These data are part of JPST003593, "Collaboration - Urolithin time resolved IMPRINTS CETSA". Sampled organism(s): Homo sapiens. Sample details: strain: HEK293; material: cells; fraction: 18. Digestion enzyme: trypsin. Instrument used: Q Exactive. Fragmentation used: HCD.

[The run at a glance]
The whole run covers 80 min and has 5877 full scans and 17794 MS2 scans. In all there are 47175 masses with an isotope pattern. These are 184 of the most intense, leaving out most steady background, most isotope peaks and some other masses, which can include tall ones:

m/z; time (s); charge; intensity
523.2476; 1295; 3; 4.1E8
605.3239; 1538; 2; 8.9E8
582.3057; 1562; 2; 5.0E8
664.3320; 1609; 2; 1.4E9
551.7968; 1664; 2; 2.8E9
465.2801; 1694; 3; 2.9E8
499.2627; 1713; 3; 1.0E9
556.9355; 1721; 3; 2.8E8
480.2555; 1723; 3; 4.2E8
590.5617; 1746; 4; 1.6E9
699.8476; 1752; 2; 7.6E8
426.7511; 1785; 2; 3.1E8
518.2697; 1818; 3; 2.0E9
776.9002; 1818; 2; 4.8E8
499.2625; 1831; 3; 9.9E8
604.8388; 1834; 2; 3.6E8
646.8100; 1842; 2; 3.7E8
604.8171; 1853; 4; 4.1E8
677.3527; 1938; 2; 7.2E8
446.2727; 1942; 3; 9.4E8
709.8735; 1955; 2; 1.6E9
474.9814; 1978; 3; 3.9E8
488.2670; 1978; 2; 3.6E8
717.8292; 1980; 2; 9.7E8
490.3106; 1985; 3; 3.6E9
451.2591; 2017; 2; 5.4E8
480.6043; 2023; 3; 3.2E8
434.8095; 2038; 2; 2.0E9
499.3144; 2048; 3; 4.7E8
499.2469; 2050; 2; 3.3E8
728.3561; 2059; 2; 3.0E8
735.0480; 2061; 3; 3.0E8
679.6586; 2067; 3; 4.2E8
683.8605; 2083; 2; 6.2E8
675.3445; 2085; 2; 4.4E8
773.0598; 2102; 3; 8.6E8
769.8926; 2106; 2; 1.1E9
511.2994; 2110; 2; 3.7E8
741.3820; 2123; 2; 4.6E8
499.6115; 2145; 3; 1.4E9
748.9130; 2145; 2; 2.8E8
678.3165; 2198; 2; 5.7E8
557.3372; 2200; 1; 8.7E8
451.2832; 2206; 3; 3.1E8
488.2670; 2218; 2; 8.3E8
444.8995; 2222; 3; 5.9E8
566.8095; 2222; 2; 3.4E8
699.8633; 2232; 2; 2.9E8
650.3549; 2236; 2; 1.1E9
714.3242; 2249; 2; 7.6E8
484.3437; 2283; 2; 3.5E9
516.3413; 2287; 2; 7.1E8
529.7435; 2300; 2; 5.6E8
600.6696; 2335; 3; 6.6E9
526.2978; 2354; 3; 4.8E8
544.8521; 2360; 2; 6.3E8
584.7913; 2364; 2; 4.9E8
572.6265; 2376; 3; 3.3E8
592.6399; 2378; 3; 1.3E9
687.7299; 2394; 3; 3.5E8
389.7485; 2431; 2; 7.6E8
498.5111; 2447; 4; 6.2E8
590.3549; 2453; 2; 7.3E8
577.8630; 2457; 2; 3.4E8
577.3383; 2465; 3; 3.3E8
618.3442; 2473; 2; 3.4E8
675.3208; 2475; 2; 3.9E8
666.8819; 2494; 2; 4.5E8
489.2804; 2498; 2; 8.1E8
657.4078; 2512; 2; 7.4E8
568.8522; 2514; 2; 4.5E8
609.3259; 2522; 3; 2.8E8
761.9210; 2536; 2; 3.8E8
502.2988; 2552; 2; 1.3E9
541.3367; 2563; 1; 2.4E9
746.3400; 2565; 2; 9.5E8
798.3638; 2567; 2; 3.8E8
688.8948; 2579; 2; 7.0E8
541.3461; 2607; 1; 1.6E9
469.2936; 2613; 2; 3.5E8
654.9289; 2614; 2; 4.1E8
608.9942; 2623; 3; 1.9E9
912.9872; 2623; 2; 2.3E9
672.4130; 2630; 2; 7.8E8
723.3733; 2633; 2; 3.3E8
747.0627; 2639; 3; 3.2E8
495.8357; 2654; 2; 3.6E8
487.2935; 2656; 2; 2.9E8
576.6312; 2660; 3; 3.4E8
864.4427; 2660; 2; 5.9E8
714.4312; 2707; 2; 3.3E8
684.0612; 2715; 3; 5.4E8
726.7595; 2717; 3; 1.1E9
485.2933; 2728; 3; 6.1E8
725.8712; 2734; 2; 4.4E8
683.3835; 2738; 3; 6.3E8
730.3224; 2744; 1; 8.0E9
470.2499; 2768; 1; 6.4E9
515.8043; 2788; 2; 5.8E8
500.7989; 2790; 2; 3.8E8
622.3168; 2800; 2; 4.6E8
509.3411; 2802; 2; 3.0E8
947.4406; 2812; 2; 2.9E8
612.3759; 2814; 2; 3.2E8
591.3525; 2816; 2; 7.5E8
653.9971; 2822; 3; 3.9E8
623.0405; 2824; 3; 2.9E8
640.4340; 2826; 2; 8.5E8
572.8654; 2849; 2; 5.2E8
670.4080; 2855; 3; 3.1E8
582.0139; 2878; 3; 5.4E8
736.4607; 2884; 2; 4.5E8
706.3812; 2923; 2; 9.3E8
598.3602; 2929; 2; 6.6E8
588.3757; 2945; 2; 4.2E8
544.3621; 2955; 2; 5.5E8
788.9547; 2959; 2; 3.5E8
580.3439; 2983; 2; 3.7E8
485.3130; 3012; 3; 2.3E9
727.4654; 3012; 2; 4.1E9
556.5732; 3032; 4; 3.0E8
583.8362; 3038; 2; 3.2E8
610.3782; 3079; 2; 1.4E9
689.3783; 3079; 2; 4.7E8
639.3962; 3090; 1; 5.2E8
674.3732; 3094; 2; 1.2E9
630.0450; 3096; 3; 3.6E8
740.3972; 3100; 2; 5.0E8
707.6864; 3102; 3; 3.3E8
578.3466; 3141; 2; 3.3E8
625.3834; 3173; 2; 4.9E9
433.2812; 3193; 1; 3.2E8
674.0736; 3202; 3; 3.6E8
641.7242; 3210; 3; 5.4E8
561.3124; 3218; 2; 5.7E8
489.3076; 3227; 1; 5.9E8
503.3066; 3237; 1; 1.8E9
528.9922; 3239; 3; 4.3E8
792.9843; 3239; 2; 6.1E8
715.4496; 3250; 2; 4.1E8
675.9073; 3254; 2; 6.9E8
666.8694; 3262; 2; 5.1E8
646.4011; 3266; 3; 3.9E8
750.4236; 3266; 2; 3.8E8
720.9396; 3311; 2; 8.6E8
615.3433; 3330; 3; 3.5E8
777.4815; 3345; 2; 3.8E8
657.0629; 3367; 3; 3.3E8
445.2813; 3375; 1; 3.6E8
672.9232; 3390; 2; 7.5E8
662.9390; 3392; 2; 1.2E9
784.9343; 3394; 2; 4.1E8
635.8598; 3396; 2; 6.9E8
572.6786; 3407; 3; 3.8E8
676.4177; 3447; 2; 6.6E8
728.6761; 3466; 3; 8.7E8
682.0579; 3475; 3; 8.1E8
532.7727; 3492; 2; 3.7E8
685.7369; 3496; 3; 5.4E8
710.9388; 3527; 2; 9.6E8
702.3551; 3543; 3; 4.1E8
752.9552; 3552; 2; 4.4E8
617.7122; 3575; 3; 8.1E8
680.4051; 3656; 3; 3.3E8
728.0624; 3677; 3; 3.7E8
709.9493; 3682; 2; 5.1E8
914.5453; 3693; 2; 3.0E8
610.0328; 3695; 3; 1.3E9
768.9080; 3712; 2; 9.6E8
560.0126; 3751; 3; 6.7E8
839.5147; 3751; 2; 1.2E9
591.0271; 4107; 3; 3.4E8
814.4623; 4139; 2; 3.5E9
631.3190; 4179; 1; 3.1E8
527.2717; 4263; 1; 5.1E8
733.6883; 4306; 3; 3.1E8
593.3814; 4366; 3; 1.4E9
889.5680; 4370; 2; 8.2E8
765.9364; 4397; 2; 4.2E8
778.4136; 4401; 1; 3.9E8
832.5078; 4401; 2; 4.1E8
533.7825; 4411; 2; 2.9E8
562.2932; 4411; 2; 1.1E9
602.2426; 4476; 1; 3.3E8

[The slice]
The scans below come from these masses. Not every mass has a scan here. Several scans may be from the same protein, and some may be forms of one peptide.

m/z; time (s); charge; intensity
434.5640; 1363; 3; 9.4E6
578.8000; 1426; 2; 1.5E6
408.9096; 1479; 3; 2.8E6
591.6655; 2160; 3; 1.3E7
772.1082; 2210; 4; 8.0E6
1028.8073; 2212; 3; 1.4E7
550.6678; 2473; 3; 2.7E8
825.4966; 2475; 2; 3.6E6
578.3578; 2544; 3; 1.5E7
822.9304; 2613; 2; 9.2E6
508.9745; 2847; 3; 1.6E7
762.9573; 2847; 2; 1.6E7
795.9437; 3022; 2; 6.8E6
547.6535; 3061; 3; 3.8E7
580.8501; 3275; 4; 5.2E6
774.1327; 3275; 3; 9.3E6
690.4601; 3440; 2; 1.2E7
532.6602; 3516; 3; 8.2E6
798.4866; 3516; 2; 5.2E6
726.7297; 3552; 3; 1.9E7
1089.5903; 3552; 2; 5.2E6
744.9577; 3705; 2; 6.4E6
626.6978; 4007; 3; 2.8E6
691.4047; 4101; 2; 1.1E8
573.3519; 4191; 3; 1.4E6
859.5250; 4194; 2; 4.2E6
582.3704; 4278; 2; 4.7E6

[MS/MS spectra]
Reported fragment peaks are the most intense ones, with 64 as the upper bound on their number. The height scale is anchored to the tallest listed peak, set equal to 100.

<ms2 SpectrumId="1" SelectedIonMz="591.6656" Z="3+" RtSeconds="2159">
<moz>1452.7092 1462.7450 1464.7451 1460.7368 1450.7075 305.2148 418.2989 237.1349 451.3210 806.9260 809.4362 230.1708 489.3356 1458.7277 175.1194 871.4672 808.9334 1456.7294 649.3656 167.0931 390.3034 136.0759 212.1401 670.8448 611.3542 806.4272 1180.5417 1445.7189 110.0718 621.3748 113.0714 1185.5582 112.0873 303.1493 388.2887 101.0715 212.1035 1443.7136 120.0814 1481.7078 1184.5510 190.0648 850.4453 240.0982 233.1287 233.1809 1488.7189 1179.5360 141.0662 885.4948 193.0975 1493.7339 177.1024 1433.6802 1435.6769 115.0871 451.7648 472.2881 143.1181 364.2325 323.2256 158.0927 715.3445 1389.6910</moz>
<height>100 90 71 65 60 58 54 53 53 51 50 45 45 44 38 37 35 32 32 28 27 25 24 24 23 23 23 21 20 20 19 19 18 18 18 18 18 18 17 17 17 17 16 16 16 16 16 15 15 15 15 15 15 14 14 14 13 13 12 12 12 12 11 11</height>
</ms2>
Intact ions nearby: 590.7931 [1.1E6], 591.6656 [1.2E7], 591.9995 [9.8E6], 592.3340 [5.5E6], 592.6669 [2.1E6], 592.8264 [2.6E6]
Best candidate: (tmtpro)-IAC(cam)PRPYC(cam)K(tmtpro) (0.99)
From: Type 1 phosphatidylinositol 4,5-bisphosphate 4-phosphatase (PIP4P1, Q86T03)
Matched peaks:
m/z 112.0873: immonium R-17
m/z 136.0759: immonium Y
m/z 305.2148: whole tag
m/z 390.3034: a(1)
m/z 418.2989: b(1)
m/z 451.3210: y(1)
m/z 451.7648: b(5)^2
m/z 489.3356: b(2)
m/z 611.3542: y(2)
m/z 621.3748: a(3)
m/z 649.3656: b(3)
m/z 871.4672: y(4)
m/z 885.4948: b(5)-17

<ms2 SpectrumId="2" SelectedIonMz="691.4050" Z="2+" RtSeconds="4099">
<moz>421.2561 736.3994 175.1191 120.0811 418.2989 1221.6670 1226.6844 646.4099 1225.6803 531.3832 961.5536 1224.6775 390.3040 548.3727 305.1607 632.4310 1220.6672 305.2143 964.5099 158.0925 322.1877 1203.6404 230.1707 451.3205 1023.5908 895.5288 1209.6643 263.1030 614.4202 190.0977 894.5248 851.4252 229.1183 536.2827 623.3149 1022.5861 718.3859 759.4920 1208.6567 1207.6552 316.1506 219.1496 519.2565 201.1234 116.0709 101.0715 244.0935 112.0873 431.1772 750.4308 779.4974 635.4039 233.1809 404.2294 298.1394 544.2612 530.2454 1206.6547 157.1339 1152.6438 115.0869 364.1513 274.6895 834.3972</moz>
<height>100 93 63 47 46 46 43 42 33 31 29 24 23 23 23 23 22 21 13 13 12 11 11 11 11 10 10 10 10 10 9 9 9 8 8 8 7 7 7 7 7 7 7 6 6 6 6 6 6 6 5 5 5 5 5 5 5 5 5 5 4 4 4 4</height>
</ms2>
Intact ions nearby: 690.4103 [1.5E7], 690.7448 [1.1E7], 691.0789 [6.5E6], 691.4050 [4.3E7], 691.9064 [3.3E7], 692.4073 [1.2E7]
Best candidate: (tmtpro)-IIDISDVFR (0.99)
From: Aspartate--tRNA ligase, mitochondrial (DARS2, Q6PI48)
Matched peaks:
m/z 112.0873: immonium R-17
m/z 120.0811: immonium F
m/z 158.0925: y(1)-17
m/z 175.1191: y(1)
m/z 201.1234: internal IS
m/z 229.1183: internal ID
m/z 298.1394: internal DIS-18
m/z 305.1607: y(2)-17
m/z 305.2143: whole tag
m/z 316.1506: internal DIS
m/z 322.1877: y(2)
m/z 390.3040: a(1)
m/z 404.2294: y(3)-17
m/z 418.2989: b(1)
m/z 421.2561: y(3)
m/z 431.1772: internal DISD
m/z 519.2565: y(4)-17
m/z 531.3832: b(2)
m/z 536.2827: y(4)
m/z 623.3149: y(5)
m/z 646.4099: b(3)
m/z 718.3859: y(6)-18
m/z 736.3994: y(6)
m/z 759.4920: b(4)
m/z 834.3972: y(7)-17
m/z 851.4252: y(7)
m/z 961.5536: b(6)
m/z 964.5099: y(8)

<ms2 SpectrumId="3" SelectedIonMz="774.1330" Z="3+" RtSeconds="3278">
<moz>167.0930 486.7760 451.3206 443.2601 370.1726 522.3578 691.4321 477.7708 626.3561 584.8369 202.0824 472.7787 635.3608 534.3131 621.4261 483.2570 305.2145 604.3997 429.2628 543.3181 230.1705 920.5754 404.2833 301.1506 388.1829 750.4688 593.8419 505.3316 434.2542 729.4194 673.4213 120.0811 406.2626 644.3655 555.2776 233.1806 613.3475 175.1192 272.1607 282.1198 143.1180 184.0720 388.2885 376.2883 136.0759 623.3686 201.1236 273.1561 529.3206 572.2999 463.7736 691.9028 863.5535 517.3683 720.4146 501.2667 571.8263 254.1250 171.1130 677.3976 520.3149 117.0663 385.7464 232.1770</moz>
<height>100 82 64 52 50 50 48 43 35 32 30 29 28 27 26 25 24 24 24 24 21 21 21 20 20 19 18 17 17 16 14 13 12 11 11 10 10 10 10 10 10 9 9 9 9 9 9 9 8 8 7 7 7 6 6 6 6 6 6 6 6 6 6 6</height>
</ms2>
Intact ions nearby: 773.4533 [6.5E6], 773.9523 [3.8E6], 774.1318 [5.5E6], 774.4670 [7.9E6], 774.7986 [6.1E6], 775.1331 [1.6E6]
Best candidate: (tmtpro)-TVVSH(cam)SLTTLGLEVAK(tmtpro) (0.90)
From: Lamina-associated polypeptide 2, isoform alpha (TMPO, P42166)
Matched peaks:
m/z 143.1180: internal LG-28
m/z 171.1130: internal LG
m/z 201.1236: internal SL
m/z 254.1250: internal SH(cam)-28
m/z 272.1607: internal TLG
m/z 282.1198: internal SH(cam)
m/z 305.2145: whole tag
m/z 406.2626: b(1)
m/z 434.2542: b(5)-18^2
m/z 443.2601: b(5)^2
m/z 451.3206: y(1)
m/z 477.7708: b(6)-18^2
m/z 486.7760: b(6)^2
m/z 505.3316: b(2)
m/z 522.3578: y(2)
m/z 534.3131: b(7)-18^2
m/z 543.3181: b(7)^2
m/z 584.8369: b(8)-18^2
m/z 593.8419: b(8)^2
m/z 604.3997: b(3)
m/z 621.4261: y(3)
m/z 635.3608: b(9)-18^2
m/z 644.3655: b(9)^2
m/z 673.4213: b(4)-18
m/z 691.4321: b(4)
m/z 691.9028: b(10)-18^2
m/z 720.4146: b(11)-18^2
m/z 729.4194: b(11)^2
m/z 750.4688: y(4)
m/z 863.5535: y(5)
m/z 920.5754: y(6)

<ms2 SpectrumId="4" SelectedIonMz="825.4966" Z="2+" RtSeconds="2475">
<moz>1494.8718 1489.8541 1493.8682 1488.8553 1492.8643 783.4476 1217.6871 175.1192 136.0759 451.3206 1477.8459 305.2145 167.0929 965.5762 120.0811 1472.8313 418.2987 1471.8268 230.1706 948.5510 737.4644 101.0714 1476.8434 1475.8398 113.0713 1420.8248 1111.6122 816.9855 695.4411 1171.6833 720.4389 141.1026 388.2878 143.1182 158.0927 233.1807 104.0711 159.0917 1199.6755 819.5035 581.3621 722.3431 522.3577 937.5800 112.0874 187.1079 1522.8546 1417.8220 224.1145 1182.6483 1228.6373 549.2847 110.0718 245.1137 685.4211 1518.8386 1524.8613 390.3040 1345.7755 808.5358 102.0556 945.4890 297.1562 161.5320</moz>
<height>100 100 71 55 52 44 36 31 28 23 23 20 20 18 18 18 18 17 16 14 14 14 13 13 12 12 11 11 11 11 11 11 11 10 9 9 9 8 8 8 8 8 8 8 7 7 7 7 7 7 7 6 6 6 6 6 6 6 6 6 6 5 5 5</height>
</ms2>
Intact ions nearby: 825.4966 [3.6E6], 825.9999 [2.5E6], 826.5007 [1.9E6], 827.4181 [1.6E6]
Best candidate: (tmtpro)-LYRVEYAK(tmtpro) (0.99)
From: Poly [ADP-ribose] polymerase 1 (PARP1, P09874)
Matched peaks:
m/z 102.0556: immonium E
m/z 112.0874: immonium R-17
m/z 136.0759: immonium Y
m/z 305.2145: whole tag
m/z 390.3040: a(1)
m/z 418.2987: b(1)
m/z 451.3206: y(1)
m/z 522.3577: y(2)
m/z 581.3621: b(2)
m/z 685.4211: y(3)
m/z 720.4389: b(3)-17
m/z 737.4644: b(3)
m/z 816.9855: precursor-17^2
m/z 819.5035: b(4)-17
m/z 937.5800: a(5)
m/z 948.5510: b(5)-17
m/z 965.5762: b(5)
m/z 1111.6122: b(6)-17
m/z 1171.6833: a(7)
m/z 1182.6483: b(7)-17
m/z 1199.6755: b(7)

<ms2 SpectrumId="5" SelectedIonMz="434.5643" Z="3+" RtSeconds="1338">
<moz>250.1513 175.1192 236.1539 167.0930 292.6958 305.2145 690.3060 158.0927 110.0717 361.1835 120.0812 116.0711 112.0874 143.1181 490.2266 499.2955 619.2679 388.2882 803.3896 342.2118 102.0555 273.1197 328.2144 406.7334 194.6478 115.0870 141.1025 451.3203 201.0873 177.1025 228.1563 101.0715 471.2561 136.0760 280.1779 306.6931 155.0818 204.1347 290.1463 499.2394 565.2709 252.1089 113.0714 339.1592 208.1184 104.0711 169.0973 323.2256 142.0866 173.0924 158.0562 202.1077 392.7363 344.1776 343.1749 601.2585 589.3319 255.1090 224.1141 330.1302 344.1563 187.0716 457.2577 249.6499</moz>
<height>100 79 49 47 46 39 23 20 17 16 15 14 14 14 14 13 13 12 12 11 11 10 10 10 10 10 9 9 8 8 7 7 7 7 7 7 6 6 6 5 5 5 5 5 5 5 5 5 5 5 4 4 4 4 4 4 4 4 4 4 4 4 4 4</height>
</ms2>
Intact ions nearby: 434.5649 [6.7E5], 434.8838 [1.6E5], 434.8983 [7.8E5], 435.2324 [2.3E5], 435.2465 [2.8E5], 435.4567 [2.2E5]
Best candidate: (tmtpro)-H(cam)IAEEADR (0.90)
From: Tropomyosin alpha-4 chain (TPM4, P67936) (or a close relative)
Matched peaks:
m/z 102.0555: immonium E
m/z 110.0717: immonium H
m/z 112.0874: immonium R-17
m/z 158.0927: y(1)-17
m/z 173.0924: internal AE-28
m/z 175.1192: y(1)
m/z 187.0716: internal AD
m/z 201.0873: internal AE
m/z 250.1513: b(1)^2
m/z 273.1197: y(2)-17
m/z 290.1463: y(2)
m/z 305.2145: whole tag
m/z 306.6931: b(2)^2
m/z 330.1302: internal AEE
m/z 342.2118: b(3)^2
m/z 343.1749: y(3)-18
m/z 344.1563: y(3)-17
m/z 361.1835: y(3)
m/z 406.7334: b(4)^2
m/z 471.2561: b(5)^2
m/z 490.2266: y(4)
m/z 499.2955: b(1)
m/z 601.2585: y(5)-18
m/z 619.2679: y(5)
m/z 690.3060: y(6)
m/z 803.3896: y(7)

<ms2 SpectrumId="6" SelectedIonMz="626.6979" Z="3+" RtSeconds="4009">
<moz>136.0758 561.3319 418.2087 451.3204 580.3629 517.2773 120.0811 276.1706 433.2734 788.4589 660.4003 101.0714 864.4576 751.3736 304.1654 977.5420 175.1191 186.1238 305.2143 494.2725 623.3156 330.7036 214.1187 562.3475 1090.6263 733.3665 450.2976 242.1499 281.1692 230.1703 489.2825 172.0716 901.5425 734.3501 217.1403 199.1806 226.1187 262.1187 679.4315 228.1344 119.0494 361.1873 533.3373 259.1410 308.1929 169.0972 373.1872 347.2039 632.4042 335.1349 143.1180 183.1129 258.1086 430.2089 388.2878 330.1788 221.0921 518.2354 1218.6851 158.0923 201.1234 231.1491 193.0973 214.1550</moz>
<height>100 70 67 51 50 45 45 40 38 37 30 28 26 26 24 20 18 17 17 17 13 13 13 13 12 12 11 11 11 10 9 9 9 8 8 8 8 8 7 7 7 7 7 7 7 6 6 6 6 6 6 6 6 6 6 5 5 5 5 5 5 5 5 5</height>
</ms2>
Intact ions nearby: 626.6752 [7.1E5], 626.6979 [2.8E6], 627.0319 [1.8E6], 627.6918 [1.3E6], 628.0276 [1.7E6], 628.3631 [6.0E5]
Best candidate: (tmtpro)-QQVQILLQEFATR (0.99)
From: Dystonin (DST, Q03001)
Matched peaks:
m/z 101.0714: immonium Q
m/z 120.0811: immonium F
m/z 158.0923: y(1)-17
m/z 175.1191: y(1)
m/z 214.1550: internal QI-28
m/z 228.1344: internal QV
m/z 242.1499: internal QI
m/z 258.1086: internal QE
m/z 259.1410: y(2)-17
m/z 305.2143: whole tag
m/z 330.1788: y(3)-17
m/z 347.2039: y(3)
m/z 433.2734: b(1)
m/z 494.2725: y(4)
m/z 533.3373: a(2)
m/z 561.3319: b(2)
m/z 623.3156: y(5)
m/z 632.4042: a(3)
m/z 660.4003: b(3)
m/z 733.3665: y(6)-18
m/z 734.3501: y(6)-17
m/z 751.3736: y(6)
m/z 788.4589: b(4)
m/z 864.4576: y(7)
m/z 901.5425: b(5)
m/z 977.5420: y(8)
m/z 1090.6263: y(9)
m/z 1218.6851: y(10)

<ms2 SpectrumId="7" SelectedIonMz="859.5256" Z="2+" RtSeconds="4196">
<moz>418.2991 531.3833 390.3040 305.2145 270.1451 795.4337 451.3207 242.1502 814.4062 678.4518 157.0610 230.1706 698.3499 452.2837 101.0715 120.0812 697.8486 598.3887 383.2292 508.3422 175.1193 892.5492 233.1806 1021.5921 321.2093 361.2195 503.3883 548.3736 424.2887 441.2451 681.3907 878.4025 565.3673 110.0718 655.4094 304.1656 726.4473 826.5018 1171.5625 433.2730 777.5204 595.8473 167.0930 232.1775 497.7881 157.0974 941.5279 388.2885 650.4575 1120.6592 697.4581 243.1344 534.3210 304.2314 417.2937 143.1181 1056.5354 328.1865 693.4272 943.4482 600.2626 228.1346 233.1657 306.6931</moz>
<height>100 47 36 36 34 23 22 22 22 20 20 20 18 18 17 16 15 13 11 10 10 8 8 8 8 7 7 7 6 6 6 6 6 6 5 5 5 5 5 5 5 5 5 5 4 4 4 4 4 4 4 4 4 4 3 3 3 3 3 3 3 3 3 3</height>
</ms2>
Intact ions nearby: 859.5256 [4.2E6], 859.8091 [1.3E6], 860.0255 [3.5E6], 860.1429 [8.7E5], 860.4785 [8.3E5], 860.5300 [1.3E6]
Best candidate: (tmtpro)-IIFVDEVFK(tmtpro) (0.99)
From: E3 ubiquitin-protein ligase UHRF1 (UHRF1, Q96T88)
Matched peaks:
m/z 120.0812: immonium F
m/z 305.2145: whole tag
m/z 390.3040: a(1)
m/z 418.2991: b(1)
m/z 451.3207: y(1)
m/z 503.3883: a(2)
m/z 531.3833: b(2)
m/z 598.3887: y(2)
m/z 650.4575: a(3)
m/z 678.4518: b(3)
m/z 697.4581: y(3)
m/z 777.5204: b(4)
m/z 826.5018: y(4)
m/z 892.5492: b(5)
m/z 941.5279: y(5)
m/z 1021.5921: b(6)
m/z 1120.6592: b(7)

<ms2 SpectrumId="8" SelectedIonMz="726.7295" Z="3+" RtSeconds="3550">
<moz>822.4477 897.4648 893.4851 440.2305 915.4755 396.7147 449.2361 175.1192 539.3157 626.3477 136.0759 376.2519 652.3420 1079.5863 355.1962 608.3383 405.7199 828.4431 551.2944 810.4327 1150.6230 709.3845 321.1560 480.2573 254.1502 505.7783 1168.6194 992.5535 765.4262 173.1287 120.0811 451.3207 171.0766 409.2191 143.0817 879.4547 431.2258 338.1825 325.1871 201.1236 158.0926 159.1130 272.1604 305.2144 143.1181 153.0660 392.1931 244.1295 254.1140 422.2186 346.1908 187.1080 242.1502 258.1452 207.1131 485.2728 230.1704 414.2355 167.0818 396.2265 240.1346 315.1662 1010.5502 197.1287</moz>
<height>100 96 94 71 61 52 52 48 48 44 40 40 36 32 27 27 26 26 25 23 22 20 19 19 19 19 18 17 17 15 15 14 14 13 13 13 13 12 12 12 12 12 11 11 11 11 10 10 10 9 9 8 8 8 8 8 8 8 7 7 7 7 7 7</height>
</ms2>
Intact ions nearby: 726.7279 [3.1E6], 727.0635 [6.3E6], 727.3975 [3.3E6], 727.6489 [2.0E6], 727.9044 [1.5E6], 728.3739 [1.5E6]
Best candidate: (tmtpro)-AYSTTSIASVAGLTAAAYR (0.99)
From: NADH dehydrogenase [ubiquinone] 1 alpha subcomplex subunit 11 (NDUFA11, Q86Y39)
Matched peaks:
m/z 136.0759: immonium Y
m/z 143.0817: internal AA
m/z 158.0926: y(1)-17
m/z 159.1130: internal SV-28
m/z 173.1287: internal SI-28
m/z 175.1192: y(1)
m/z 187.1080: internal SV
m/z 201.1236: internal SI
m/z 240.1346: internal ASV-18
m/z 242.1502: internal AGL
m/z 244.1295: internal TAA
m/z 254.1502: internal SIA-18
m/z 258.1452: internal ASV
m/z 272.1604: internal SIA
m/z 305.2144: whole tag
m/z 315.1662: internal SVAG
m/z 321.1560: y(2)-17
m/z 338.1825: y(2)
m/z 376.2519: b(1)
m/z 392.1931: y(3)-17
m/z 409.2191: y(3)
m/z 480.2573: y(4)
m/z 539.3157: b(2)
m/z 551.2944: y(5)
m/z 608.3383: b(3)-18
m/z 626.3477: b(3)
m/z 652.3420: y(6)
m/z 709.3845: b(4)-18
m/z 765.4262: y(7)
m/z 810.4327: b(5)-18
m/z 822.4477: y(8)
m/z 828.4431: b(5)
m/z 893.4851: y(9)
m/z 897.4648: b(6)-18
m/z 915.4755: b(6)
m/z 992.5535: y(10)
m/z 1010.5502: b(7)-18
m/z 1079.5863: y(11)
m/z 1150.6230: y(12)
m/z 1168.6194: b(9)-18

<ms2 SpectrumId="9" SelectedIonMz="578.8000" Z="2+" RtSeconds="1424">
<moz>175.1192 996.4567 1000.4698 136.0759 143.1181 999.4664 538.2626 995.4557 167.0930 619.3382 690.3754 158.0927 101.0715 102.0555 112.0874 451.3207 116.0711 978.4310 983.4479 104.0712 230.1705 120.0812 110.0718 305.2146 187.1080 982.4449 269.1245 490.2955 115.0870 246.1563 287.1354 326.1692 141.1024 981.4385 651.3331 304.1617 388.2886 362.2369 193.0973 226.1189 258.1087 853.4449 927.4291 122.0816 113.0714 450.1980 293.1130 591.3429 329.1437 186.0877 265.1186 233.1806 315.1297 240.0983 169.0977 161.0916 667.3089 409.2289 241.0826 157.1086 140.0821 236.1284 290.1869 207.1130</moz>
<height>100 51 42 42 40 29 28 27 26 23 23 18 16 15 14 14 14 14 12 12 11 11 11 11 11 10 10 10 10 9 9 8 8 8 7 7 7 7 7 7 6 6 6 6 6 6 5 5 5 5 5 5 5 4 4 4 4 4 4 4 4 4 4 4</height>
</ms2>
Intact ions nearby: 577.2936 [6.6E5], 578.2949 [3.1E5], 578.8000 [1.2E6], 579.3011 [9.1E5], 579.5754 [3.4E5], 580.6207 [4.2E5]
Best candidate: (tmtpro)-GQEAYER (0.99)
From: Non-lysosomal glucosylceramidase (GBA2, Q9HCG7)
Matched peaks:
m/z 101.0715: immonium Q
m/z 102.0555: immonium E
m/z 112.0874: immonium R-17
m/z 136.0759: immonium Y
m/z 157.1086: y(1)-18
m/z 158.0927: y(1)-17
m/z 175.1192: y(1)
m/z 287.1354: y(2)-17
m/z 304.1617: y(2)
m/z 305.2146: whole tag
m/z 329.1437: internal QEA
m/z 362.2369: b(1)
m/z 450.1980: y(3)-17
m/z 490.2955: b(2)
m/z 538.2626: y(4)
m/z 591.3429: a(3)
m/z 619.3382: b(3)
m/z 667.3089: y(5)
m/z 690.3754: b(4)
m/z 853.4449: b(5)

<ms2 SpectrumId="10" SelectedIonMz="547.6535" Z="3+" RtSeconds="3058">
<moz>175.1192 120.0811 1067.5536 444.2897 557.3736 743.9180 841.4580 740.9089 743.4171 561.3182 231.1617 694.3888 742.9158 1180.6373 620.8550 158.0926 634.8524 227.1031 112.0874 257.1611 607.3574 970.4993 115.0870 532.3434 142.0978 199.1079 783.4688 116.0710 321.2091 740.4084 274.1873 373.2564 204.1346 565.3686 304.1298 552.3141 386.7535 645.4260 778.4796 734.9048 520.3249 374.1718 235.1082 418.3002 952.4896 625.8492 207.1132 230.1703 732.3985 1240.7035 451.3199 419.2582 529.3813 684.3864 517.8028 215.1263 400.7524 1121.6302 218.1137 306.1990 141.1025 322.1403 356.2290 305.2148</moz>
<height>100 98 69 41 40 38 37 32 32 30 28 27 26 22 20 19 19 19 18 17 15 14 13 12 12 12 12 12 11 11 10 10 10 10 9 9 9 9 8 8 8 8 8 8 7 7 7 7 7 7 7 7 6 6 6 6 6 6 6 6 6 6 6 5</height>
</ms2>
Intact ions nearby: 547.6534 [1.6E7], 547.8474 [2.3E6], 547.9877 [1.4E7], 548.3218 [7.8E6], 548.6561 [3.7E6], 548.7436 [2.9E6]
Best candidate: (tmtpro)-RIPEFSSFVVR (0.99)
From: Aspartate--tRNA ligase, mitochondrial (DARS2, Q6PI48)
Matched peaks:
m/z 112.0874: immonium R-17
m/z 120.0811: immonium F
m/z 158.0926: y(1)-17
m/z 175.1192: y(1)
m/z 199.1079: internal PE-28
m/z 207.1132: internal FS-28
m/z 227.1031: internal PE
m/z 231.1617: b(1)^2
m/z 235.1082: internal FS
m/z 257.1611: y(2)-17
m/z 274.1873: y(2)
m/z 304.1298: internal FSS-18
m/z 305.2148: whole tag
m/z 322.1403: internal FSS
m/z 356.2290: y(3)-17
m/z 373.2564: y(3)
m/z 374.1718: internal PEF
m/z 400.7524: b(4)^2
m/z 517.8028: b(6)^2
m/z 520.3249: y(4)
m/z 552.3141: b(7)-18^2
m/z 557.3736: b(2)-17
m/z 561.3182: b(7)^2
m/z 607.3574: y(5)
m/z 625.8492: b(8)-18^2
m/z 634.8524: b(8)^2
m/z 684.3864: b(9)^2
m/z 694.3888: y(6)
m/z 783.4688: b(4)-17
m/z 841.4580: y(7)
m/z 952.4896: y(8)-18
m/z 970.4993: y(8)
m/z 1067.5536: y(9)
m/z 1121.6302: b(7)
m/z 1180.6373: y(10)

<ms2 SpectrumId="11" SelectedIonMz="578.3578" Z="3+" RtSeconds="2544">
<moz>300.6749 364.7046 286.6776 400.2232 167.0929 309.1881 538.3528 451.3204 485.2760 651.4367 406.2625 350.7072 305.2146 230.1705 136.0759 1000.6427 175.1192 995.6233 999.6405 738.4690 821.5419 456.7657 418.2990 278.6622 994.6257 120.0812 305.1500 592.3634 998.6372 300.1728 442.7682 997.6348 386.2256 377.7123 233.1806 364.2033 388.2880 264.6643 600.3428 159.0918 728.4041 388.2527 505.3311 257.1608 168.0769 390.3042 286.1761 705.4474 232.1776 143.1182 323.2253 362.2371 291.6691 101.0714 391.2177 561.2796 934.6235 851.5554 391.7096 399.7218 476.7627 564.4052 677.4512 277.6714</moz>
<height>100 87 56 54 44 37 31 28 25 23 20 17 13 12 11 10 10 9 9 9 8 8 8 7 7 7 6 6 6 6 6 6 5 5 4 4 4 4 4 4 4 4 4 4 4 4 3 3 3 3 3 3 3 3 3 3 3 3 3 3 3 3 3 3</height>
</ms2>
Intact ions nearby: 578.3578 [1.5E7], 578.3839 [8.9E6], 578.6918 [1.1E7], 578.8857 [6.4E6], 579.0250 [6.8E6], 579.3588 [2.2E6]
Best candidate: (tmtpro)-TH(cam)QALGILSK(tmtpro) (0.90)
From: Lamina-associated polypeptide 2, isoform alpha (TMPO, P42166)
Matched peaks:
m/z 101.0714: immonium Q
m/z 291.6691: b(2)-18^2
m/z 300.6749: b(2)^2
m/z 305.2146: whole tag
m/z 364.7046: b(3)^2
m/z 391.2177: b(4)-18^2
m/z 391.7096: b(4)-17^2
m/z 400.2232: b(4)^2
m/z 406.2625: b(1)
m/z 451.3204: y(1)
m/z 456.7657: b(5)^2
m/z 476.7627: b(6)-17^2
m/z 485.2760: b(6)^2
m/z 538.3528: y(2)
m/z 600.3428: b(2)
m/z 651.4367: y(3)
m/z 728.4041: b(3)
m/z 821.5419: y(5)
m/z 934.6235: y(6)

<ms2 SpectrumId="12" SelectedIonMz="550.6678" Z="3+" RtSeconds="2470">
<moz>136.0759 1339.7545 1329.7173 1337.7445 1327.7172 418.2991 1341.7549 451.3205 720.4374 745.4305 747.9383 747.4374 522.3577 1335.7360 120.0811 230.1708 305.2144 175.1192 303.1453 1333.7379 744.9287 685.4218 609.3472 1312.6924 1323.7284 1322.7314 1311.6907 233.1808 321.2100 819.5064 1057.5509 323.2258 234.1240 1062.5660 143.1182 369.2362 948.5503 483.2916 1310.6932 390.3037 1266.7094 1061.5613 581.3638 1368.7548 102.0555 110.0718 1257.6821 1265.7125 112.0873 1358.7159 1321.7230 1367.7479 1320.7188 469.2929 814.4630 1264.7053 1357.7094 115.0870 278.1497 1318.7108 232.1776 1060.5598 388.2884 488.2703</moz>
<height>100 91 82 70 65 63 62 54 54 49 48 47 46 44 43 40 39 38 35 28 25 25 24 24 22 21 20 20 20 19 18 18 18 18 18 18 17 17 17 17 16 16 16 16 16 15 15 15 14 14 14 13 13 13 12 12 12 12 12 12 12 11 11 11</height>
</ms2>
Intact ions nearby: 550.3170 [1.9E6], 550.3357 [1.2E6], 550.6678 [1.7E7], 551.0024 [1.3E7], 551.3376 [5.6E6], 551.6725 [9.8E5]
Same neutral mass as scan 4, at another charge and at about the same time. The peaks in common include that scan's b(1), b(2), y(1), y(2) and y(3).
Best candidate: (tmtpro)-LYRVEYAK(tmtpro) (0.99)
From: Poly [ADP-ribose] polymerase 1 (PARP1, P09874)
Matched peaks:
m/z 102.0555: immonium E
m/z 112.0873: immonium R-17
m/z 136.0759: immonium Y
m/z 305.2144: whole tag
m/z 369.2362: b(3)^2
m/z 390.3037: a(1)
m/z 418.2991: b(1)
m/z 451.3205: y(1)
m/z 483.2916: b(5)^2
m/z 522.3577: y(2)
m/z 581.3638: b(2)
m/z 685.4218: y(3)
m/z 720.4374: b(3)-17
m/z 814.4630: y(4)
m/z 819.5064: b(4)-17
m/z 948.5503: b(5)-17

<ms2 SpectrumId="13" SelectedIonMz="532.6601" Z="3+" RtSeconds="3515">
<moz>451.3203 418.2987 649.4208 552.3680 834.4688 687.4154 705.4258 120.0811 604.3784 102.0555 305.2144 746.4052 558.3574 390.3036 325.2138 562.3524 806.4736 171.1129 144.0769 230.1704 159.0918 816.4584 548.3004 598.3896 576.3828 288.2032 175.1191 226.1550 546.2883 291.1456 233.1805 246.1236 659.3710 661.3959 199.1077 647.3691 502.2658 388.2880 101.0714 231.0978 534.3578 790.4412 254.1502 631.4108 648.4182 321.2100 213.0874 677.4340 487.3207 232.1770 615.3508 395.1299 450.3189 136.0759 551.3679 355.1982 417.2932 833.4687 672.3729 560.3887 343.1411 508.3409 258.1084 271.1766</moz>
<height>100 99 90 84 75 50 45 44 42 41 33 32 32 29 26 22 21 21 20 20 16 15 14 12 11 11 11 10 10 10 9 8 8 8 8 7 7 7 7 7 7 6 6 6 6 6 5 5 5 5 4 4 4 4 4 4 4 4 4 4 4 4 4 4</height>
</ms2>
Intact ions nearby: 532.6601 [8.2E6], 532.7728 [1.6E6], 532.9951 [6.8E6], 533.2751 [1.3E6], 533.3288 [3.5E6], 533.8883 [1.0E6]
Best candidate: (tmtpro)-LWTEIPTK(tmtpro) (0.99)
From: Inositol 1,4,5-trisphosphate-gated calcium channel ITPR2 (ITPR2, Q14571)
Matched peaks:
m/z 102.0555: immonium E
m/z 159.0918: immonium W
m/z 171.1129: internal PT-28
m/z 199.1077: internal PT
m/z 213.0874: internal TE-18
m/z 231.0978: internal TE
m/z 305.2144: whole tag
m/z 325.2138: y(3)^2
m/z 390.3036: a(1)
m/z 418.2987: b(1)
m/z 451.3203: y(1)
m/z 534.3578: y(2)-18
m/z 552.3680: y(2)
m/z 576.3828: a(2)
m/z 604.3784: b(2)
m/z 631.4108: y(3)-18
m/z 649.4208: y(3)
m/z 677.4340: a(3)
m/z 687.4154: b(3)-18
m/z 705.4258: b(3)
m/z 806.4736: a(4)
m/z 816.4584: b(4)-18
m/z 834.4688: b(4)

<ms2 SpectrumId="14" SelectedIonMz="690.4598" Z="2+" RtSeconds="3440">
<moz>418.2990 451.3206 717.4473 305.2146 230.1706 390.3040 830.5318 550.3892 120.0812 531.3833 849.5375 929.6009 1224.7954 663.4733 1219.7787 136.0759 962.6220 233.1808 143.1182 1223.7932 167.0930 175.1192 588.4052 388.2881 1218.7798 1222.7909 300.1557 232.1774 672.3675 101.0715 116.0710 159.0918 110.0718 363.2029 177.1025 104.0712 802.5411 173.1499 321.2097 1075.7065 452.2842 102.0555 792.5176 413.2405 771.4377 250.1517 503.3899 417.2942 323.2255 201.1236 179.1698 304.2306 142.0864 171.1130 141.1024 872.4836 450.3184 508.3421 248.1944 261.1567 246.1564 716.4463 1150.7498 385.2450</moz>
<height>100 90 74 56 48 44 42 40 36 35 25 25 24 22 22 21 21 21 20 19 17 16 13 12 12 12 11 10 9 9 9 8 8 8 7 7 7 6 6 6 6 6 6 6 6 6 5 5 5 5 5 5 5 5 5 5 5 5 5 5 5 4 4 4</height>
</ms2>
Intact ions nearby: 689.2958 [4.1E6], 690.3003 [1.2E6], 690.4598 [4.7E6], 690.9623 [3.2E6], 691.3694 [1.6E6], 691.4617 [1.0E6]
Best candidate: (tmtpro)-LLGEIVK(tmtpro) (0.85) / (tmtpro)-ILGELVK(tmtpro) (0.10)
From: Inositol 1,4,5-trisphosphate-gated calcium channel ITPR2 (ITPR2, Q14571) (or a close relative)
Matched peaks for the first candidate:
m/z 102.0555: immonium E
m/z 143.1182: internal LG-28
m/z 171.1130: internal LG
m/z 300.1557: internal LGE
m/z 305.2146: whole tag
m/z 390.3040: a(1)
m/z 413.2405: internal LGEI
m/z 418.2990: b(1)
m/z 451.3206: y(1)
m/z 503.3899: a(2)
m/z 531.3833: b(2)
m/z 550.3892: y(2)
m/z 588.4052: b(3)
m/z 663.4733: y(3)
m/z 717.4473: b(4)
m/z 792.5176: y(4)
m/z 802.5411: a(5)
m/z 830.5318: b(5)
m/z 849.5375: y(5)
m/z 929.6009: b(6)
m/z 962.6220: y(6)

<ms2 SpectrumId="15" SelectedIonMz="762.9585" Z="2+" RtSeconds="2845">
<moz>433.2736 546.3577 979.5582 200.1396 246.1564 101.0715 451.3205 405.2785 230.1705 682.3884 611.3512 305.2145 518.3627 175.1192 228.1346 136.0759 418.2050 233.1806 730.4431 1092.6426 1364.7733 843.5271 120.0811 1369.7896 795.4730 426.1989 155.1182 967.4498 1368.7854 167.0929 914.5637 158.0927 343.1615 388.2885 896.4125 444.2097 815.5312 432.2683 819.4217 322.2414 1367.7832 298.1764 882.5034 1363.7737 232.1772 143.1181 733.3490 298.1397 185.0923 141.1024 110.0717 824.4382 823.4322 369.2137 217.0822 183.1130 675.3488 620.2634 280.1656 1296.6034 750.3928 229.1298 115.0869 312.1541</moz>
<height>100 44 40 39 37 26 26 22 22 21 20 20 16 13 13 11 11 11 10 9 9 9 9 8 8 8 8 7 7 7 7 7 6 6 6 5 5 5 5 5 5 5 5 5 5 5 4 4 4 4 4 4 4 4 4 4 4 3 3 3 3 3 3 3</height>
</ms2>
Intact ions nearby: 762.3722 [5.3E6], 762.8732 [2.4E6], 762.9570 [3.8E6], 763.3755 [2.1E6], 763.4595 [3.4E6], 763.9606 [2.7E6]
Best candidate: (tmtpro)-QLPSLAC(cam)K(tmtpro) (0.99)
From: Lamina-associated polypeptide 2, isoform alpha (TMPO, P42166)
Matched peaks:
m/z 101.0715: immonium Q
m/z 185.0923: internal PS
m/z 280.1656: internal LPS-18
m/z 298.1764: internal LPS
m/z 305.2145: whole tag
m/z 369.2137: internal PSLA
m/z 405.2785: a(1)
m/z 433.2736: b(1)
m/z 451.3205: y(1)
m/z 518.3627: a(2)
m/z 546.3577: b(2)
m/z 611.3512: y(2)
m/z 682.3884: y(3)
m/z 730.4431: b(4)
m/z 795.4730: y(4)
m/z 815.5312: a(5)
m/z 843.5271: b(5)
m/z 882.5034: y(5)
m/z 914.5637: b(6)
m/z 979.5582: y(6)
m/z 1092.6426: y(7)

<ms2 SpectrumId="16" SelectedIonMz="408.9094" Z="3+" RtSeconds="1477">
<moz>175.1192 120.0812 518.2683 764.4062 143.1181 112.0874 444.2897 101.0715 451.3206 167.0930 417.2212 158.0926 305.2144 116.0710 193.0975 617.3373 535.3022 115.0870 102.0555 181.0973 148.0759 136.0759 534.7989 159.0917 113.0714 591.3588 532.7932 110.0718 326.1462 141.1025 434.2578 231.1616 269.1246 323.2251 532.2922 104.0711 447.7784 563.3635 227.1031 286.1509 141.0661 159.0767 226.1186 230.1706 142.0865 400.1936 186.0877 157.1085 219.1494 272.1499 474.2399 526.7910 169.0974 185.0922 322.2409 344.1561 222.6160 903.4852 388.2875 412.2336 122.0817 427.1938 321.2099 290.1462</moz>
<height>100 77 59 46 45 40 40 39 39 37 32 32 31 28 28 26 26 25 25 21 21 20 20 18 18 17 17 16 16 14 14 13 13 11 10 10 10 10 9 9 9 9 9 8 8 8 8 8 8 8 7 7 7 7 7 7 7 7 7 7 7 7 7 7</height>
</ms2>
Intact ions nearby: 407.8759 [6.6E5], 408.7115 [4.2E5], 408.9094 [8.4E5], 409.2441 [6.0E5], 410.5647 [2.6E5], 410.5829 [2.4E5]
Best candidate: (tmtpro)-RFVTGGQR (0.99)
From: WD repeat-containing protein 26 (WDR26, Q9H7D7)
Matched peaks:
m/z 101.0715: immonium Q
m/z 112.0874: immonium R-17
m/z 120.0812: immonium F
m/z 157.1085: y(1)-18
m/z 158.0926: y(1)-17
m/z 175.1192: y(1)
m/z 231.1616: b(1)^2
m/z 286.1509: y(2)-17
m/z 305.2144: whole tag
m/z 344.1561: internal TGGQ
m/z 400.1936: y(4)-17
m/z 417.2212: y(4)
m/z 518.2683: y(5)
m/z 591.3588: b(2)-17
m/z 617.3373: y(6)
m/z 764.4062: y(7)

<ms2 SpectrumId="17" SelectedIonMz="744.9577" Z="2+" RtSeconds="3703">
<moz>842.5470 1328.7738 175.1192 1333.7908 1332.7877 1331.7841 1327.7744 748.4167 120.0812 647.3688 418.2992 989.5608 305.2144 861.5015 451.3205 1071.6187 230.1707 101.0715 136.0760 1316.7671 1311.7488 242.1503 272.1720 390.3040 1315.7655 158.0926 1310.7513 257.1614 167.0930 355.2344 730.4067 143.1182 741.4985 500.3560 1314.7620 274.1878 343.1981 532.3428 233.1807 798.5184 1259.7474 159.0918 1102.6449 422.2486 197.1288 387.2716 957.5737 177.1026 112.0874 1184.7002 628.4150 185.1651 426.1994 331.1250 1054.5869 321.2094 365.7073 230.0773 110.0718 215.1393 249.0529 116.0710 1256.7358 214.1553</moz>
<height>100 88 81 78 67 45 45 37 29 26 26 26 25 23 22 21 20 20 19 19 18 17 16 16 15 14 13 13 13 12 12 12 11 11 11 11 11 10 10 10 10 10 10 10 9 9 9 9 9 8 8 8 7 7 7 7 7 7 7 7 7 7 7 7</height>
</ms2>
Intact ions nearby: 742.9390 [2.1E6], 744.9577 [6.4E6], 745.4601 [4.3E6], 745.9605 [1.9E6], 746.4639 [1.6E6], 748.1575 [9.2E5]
Best candidate: (tmtpro)-LNDTIQLLVR (0.99)
From: E3 ubiquitin-protein ligase UHRF1 (UHRF1, Q96T88)
Matched peaks:
m/z 101.0715: immonium Q
m/z 112.0874: immonium R-17
m/z 158.0926: y(1)-17
m/z 175.1192: y(1)
m/z 257.1614: y(2)-17
m/z 274.1878: y(2)
m/z 305.2144: whole tag
m/z 331.1250: internal NDT
m/z 343.1981: internal TIQ
m/z 355.2344: internal IQL
m/z 387.2716: y(3)
m/z 390.3040: a(1)
m/z 418.2992: b(1)
m/z 500.3560: y(4)
m/z 532.3428: b(2)
m/z 628.4150: y(5)
m/z 647.3688: b(3)
m/z 730.4067: b(4)-18
m/z 741.4985: y(6)
m/z 748.4167: b(4)
m/z 842.5470: y(7)
m/z 861.5015: b(5)
m/z 957.5737: y(8)
m/z 989.5608: b(6)
m/z 1054.5869: y(9)-17
m/z 1071.6187: y(9)
m/z 1102.6449: b(7)

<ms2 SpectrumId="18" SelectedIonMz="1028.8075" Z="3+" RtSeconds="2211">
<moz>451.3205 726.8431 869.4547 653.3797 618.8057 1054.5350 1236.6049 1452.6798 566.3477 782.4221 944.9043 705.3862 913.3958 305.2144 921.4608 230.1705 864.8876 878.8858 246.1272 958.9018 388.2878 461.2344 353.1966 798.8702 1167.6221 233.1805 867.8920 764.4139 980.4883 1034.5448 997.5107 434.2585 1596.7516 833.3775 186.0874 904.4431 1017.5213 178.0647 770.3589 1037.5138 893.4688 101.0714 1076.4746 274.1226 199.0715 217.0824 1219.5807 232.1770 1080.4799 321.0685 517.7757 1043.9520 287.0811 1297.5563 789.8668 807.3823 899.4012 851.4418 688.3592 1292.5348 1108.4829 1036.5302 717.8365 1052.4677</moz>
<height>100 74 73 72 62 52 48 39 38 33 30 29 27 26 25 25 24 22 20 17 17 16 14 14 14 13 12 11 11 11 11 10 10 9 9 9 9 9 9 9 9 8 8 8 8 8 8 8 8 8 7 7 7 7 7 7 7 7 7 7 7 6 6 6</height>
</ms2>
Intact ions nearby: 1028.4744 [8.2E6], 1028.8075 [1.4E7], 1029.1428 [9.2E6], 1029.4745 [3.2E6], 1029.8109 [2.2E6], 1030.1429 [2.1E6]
Best candidate: (tmtpro)-ERDSELSDTDSGC(cam)C(cam)LGQSESDK(tmtpro) picked at isotope +1 (0.99)
From: E3 ubiquitin-protein ligase UHRF1 (UHRF1, Q96T88)
Matched peaks:
m/z 101.0714: immonium Q
m/z 186.0874: internal GQ
m/z 199.0715: internal SE-18
m/z 217.0824: internal SE
m/z 246.1272: internal C(cam)L-28
m/z 274.1226: internal C(cam)L
m/z 305.2144: whole tag
m/z 321.0685: internal C(cam)C(cam)
m/z 353.1966: b(3)^2
m/z 434.2585: b(1)
m/z 451.3205: y(1)
m/z 461.2344: b(5)^2
m/z 517.7757: b(6)^2
m/z 566.3477: y(2)
m/z 618.8057: b(8)^2
m/z 653.3797: y(3)
m/z 688.3592: b(3)-17
m/z 705.3862: b(3)
m/z 717.8365: b(10)-18^2
m/z 726.8431: b(10)^2
m/z 764.4139: y(4)-18
m/z 770.3589: b(11)^2
m/z 782.4221: y(4)
m/z 789.8668: b(12)-18^2
m/z 798.8702: b(12)^2
m/z 851.4418: y(5)-18
m/z 869.4547: y(5)
m/z 878.8858: b(13)^2
m/z 893.4688: a(5)
m/z 904.4431: b(5)-17
m/z 921.4608: b(5)
m/z 958.9018: b(14)^2
m/z 980.4883: y(6)-17
m/z 997.5107: y(6)
m/z 1017.5213: b(6)-17
m/z 1034.5448: b(6)
m/z 1036.5302: y(7)-18
m/z 1037.5138: y(7)-17
m/z 1043.9520: b(16)^2
m/z 1054.5350: y(7)
m/z 1167.6221: y(8)
m/z 1219.5807: b(8)-17
m/z 1236.6049: b(8)
m/z 1452.6798: b(10)

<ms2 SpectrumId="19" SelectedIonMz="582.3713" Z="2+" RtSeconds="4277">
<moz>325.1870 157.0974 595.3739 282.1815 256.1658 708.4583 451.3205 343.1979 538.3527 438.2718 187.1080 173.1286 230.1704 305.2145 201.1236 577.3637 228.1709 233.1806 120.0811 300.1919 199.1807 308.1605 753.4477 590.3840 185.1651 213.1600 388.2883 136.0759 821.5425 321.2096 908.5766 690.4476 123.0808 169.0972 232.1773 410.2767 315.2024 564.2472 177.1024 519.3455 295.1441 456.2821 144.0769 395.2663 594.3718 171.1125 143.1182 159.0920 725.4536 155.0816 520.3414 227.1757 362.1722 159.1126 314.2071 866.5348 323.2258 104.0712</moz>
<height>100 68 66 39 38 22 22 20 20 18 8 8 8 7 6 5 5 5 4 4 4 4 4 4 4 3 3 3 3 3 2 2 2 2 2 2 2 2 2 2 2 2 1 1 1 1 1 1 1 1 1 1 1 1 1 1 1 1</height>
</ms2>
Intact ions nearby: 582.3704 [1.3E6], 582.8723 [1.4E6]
Best candidate: no confident match

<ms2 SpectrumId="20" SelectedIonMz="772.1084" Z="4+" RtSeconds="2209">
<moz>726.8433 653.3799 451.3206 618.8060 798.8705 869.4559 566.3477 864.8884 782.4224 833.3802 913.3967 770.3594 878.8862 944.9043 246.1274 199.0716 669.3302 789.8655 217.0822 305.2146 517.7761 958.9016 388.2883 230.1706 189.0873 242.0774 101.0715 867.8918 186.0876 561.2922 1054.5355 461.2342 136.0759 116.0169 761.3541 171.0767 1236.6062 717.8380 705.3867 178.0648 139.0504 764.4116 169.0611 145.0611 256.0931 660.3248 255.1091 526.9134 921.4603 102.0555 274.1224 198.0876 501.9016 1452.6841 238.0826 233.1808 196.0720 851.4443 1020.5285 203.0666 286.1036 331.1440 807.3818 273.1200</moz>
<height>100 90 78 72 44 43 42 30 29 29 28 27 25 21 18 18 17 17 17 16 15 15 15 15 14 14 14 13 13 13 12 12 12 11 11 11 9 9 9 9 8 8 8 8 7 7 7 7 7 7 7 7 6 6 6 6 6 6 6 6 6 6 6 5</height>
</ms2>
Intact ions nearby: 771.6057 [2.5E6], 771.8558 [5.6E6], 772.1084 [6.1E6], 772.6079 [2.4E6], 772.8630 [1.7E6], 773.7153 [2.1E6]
Best candidate: (tmtpro)-ERDSELSDTDSGC(cam)C(cam)LGQSESDK(tmtpro) picked at isotope +2 (0.99)
From: E3 ubiquitin-protein ligase UHRF1 (UHRF1, Q96T88)
Matched peaks:
m/z 101.0715: immonium Q
m/z 102.0555: immonium E
m/z 145.0611: internal SG
m/z 186.0876: internal GQ
m/z 189.0873: internal SE-28
m/z 199.0716: internal SE-18
m/z 203.0666: internal DS
m/z 217.0822: internal SE
m/z 246.1274: internal C(cam)L-28
m/z 255.1091: internal GQS-18
m/z 273.1200: internal GQS
m/z 274.1224: internal C(cam)L
m/z 305.2146: whole tag
m/z 331.1440: internal C(cam)LG
m/z 451.3206: y(1)
m/z 461.2342: b(5)^2
m/z 517.7761: b(6)^2
m/z 561.2922: b(7)^2
m/z 566.3477: y(2)
m/z 618.8060: b(8)^2
m/z 653.3799: y(3)
m/z 660.3248: b(9)-18^2
m/z 669.3302: b(9)^2
m/z 705.3867: b(3)
m/z 717.8380: b(10)-18^2
m/z 726.8433: b(10)^2
m/z 761.3541: b(11)-18^2
m/z 764.4116: y(4)-18
m/z 770.3594: b(11)^2
m/z 782.4224: y(4)
m/z 789.8655: b(12)-18^2
m/z 798.8705: b(12)^2
m/z 851.4443: y(5)-18
m/z 869.4559: y(5)
m/z 878.8862: b(13)^2
m/z 921.4603: b(5)
m/z 958.9016: b(14)^2
m/z 1054.5355: y(7)
m/z 1236.6062: b(8)
m/z 1452.6841: b(10)

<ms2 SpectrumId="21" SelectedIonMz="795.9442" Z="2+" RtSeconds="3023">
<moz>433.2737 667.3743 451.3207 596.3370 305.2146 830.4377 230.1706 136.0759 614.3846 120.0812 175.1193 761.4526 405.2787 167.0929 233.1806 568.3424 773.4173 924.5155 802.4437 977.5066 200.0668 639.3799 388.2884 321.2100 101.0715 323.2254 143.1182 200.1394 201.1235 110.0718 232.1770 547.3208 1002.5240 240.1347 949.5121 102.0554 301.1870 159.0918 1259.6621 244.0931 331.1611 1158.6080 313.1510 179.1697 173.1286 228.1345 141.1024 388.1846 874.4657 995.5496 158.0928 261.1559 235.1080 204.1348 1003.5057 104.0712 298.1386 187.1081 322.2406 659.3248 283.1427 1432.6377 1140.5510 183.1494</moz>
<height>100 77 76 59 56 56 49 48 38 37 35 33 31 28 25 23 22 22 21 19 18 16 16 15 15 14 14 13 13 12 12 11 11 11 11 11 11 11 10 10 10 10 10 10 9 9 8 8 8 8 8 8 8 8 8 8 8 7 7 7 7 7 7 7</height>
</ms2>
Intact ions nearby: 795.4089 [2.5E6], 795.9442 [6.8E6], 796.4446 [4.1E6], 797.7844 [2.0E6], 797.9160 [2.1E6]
Best candidate: (tmtpro)-QYAYFYK(tmtpro) (0.99)
From: Actin-histidine N-methyltransferase (SETD3, Q86TU7)
Matched peaks:
m/z 101.0715: immonium Q
m/z 120.0812: immonium F
m/z 136.0759: immonium Y
m/z 235.1080: internal YA
m/z 305.2146: whole tag
m/z 405.2787: a(1)
m/z 433.2737: b(1)
m/z 451.3207: y(1)
m/z 568.3424: a(2)
m/z 596.3370: b(2)
m/z 614.3846: y(2)
m/z 639.3799: a(3)
m/z 667.3743: b(3)
m/z 761.4526: y(3)
m/z 802.4437: a(4)
m/z 830.4377: b(4)
m/z 924.5155: y(4)
m/z 949.5121: a(5)
m/z 977.5066: b(5)
m/z 995.5496: y(5)
m/z 1158.6080: y(6)

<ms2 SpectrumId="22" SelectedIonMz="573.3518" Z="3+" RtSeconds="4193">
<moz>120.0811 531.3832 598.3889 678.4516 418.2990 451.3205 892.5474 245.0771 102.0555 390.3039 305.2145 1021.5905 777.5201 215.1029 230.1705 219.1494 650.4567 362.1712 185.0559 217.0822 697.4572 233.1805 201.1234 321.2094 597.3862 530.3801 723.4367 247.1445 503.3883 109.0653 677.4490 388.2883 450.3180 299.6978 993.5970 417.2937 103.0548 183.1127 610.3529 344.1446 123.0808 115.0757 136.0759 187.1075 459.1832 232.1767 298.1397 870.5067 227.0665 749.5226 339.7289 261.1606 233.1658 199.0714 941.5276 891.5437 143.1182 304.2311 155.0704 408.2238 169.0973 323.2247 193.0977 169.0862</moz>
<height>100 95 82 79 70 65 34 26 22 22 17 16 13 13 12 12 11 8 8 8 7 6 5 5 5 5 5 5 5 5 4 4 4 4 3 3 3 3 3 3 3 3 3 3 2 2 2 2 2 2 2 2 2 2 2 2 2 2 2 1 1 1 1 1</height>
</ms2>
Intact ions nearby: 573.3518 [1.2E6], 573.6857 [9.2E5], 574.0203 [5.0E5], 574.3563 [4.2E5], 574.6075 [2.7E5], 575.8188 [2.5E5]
Same neutral mass as scan 7, at another charge and at about the same time. Recurring here: that scan's b(3), b(4), b(5), b(6), y(1), y(2), y(3) and y(5).
Best candidate: (tmtpro)-IIFVDEVFK(tmtpro) (0.99)
From: E3 ubiquitin-protein ligase UHRF1 (UHRF1, Q96T88)
Matched peaks:
m/z 102.0555: immonium E
m/z 120.0811: immonium F
m/z 187.1075: internal VD-28
m/z 215.1029: internal VD
m/z 217.0822: internal DE-28
m/z 219.1494: internal FV-28
m/z 227.0665: internal DE-18
m/z 233.1658: internal IF-28
m/z 245.0771: internal DE
m/z 247.1445: internal FV
m/z 261.1606: internal IF
m/z 299.6978: y(2)^2
m/z 305.2145: whole tag
m/z 344.1446: internal VDE
m/z 362.1712: internal FVD
m/z 390.3039: a(1)
m/z 418.2990: b(1)
m/z 451.3205: y(1)
m/z 503.3883: a(2)
m/z 531.3832: b(2)
m/z 598.3889: y(2)
m/z 650.4567: a(3)
m/z 678.4516: b(3)
m/z 697.4572: y(3)
m/z 749.5226: a(4)
m/z 777.5201: b(4)
m/z 892.5474: b(5)
m/z 941.5276: y(5)
m/z 993.5970: a(6)
m/z 1021.5905: b(6)

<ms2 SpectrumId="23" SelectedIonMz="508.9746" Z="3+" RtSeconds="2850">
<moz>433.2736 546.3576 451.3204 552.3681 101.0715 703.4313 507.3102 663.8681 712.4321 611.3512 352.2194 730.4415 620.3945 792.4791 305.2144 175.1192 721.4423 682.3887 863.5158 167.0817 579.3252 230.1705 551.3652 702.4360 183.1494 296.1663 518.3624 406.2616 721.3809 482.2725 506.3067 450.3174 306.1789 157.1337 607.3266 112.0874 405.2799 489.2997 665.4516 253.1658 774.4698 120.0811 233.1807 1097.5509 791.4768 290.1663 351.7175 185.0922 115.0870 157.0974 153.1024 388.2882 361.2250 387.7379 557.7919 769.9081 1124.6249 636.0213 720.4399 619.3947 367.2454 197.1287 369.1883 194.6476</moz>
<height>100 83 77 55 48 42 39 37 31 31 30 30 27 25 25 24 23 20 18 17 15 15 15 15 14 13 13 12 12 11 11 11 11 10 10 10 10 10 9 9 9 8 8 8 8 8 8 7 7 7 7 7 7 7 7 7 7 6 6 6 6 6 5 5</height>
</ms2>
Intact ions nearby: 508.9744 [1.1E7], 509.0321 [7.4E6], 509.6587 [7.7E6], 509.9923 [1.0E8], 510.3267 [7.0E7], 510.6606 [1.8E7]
Same neutral mass as scan 15, in a different charge state and at about the same time. Shared peaks include scan 15's b(1), b(2), b(4), y(1), y(2) and y(3).
Best candidate: (tmtpro)-QLPSLAC(cam)K(tmtpro) (0.99)
From: Lamina-associated polypeptide 2, isoform alpha (TMPO, P42166)
Matched peaks:
m/z 101.0715: immonium Q
m/z 305.2144: whole tag
m/z 306.1789: y(2)^2
m/z 405.2799: a(1)
m/z 433.2736: b(1)
m/z 451.3204: y(1)
m/z 518.3624: a(2)
m/z 546.3576: b(2)
m/z 611.3512: y(2)
m/z 682.3887: y(3)
m/z 712.4321: b(4)-18
m/z 730.4415: b(4)

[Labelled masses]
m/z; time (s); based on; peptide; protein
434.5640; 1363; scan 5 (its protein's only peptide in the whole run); (tmtpro)-H(cam)IAEEADR; TPM4 (or a close relative) (rests on one peptide)
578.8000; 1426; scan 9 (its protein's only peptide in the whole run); (tmtpro)-GQEAYER; GBA2 (rests on one peptide)
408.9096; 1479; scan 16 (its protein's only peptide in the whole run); (tmtpro)-RFVTGGQR; WDR26 (rests on one peptide)
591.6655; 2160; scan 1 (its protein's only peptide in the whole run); (tmtpro)-IAC(cam)PRPYC(cam)K(tmtpro); PIP4P1 (rests on one peptide)
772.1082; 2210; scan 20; (tmtpro)-ERDSELSDTDSGC(cam)C(cam)LGQSESDK(tmtpro) picked at isotope +2; UHRF1
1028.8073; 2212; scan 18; (tmtpro)-ERDSELSDTDSGC(cam)C(cam)LGQSESDK(tmtpro) picked at isotope +1; UHRF1
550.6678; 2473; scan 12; (tmtpro)-LYRVEYAK(tmtpro); PARP1
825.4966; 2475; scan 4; (tmtpro)-LYRVEYAK(tmtpro); PARP1
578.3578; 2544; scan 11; (tmtpro)-TH(cam)QALGILSK(tmtpro); TMPO
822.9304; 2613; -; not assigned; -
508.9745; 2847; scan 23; (tmtpro)-QLPSLAC(cam)K(tmtpro); TMPO
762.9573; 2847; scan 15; (tmtpro)-QLPSLAC(cam)K(tmtpro); TMPO
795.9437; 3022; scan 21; (tmtpro)-QYAYFYK(tmtpro); SETD3
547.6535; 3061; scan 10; (tmtpro)-RIPEFSSFVVR; DARS2
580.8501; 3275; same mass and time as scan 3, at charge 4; (tmtpro)-TVVSH(cam)SLTTLGLEVAK(tmtpro); TMPO
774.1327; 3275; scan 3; (tmtpro)-TVVSH(cam)SLTTLGLEVAK(tmtpro); TMPO
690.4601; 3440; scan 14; (tmtpro)-LLGEIVK(tmtpro); ITPR2 (or a close relative)
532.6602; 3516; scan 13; (tmtpro)-LWTEIPTK(tmtpro); ITPR2
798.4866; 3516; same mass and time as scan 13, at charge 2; (tmtpro)-LWTEIPTK(tmtpro); ITPR2
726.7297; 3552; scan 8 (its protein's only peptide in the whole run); (tmtpro)-AYSTTSIASVAGLTAAAYR; NDUFA11 (rests on one peptide)
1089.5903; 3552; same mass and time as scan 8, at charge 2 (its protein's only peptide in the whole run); (tmtpro)-AYSTTSIASVAGLTAAAYR; NDUFA11 (rests on one peptide)
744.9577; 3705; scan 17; (tmtpro)-LNDTIQLLVR; UHRF1
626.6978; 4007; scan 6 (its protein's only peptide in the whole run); (tmtpro)-QQVQILLQEFATR; DST (rests on one peptide)
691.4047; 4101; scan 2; (tmtpro)-IIDISDVFR; DARS2
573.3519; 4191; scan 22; (tmtpro)-IIFVDEVFK(tmtpro); UHRF1
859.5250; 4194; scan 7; (tmtpro)-IIFVDEVFK(tmtpro); UHRF1
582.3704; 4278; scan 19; not assigned; -

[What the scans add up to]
- Scans 2 and 10: 2 peptides of Aspartate--tRNA ligase, mitochondrial (DARS2, Q6PI48). These scans cover residues 40-50 and 341-349 of its 645 residues.
- Scans 3, 11, 15 and 23: 3 peptides of Lamina-associated polypeptide 2, isoform alpha (TMPO, P42166). These scans cover residues 463-478, 512-519 and 611-620 of its 694 residues.
- Scans 7, 17, 18, 20 and 22: 3 peptides of E3 ubiquitin-protein ligase UHRF1 (UHRF1, Q96T88). These scans cover residues 65-74, 85-106 and 271-279 of its 793 residues.
- Scans 13 and 14: 2 peptides of Inositol 1,4,5-trisphosphate-gated calcium channel ITPR2 (ITPR2, Q14571). These scans cover residues 110-116 and 803-810 of its 2701 residues. 1 of the peptides could also come from a close relative.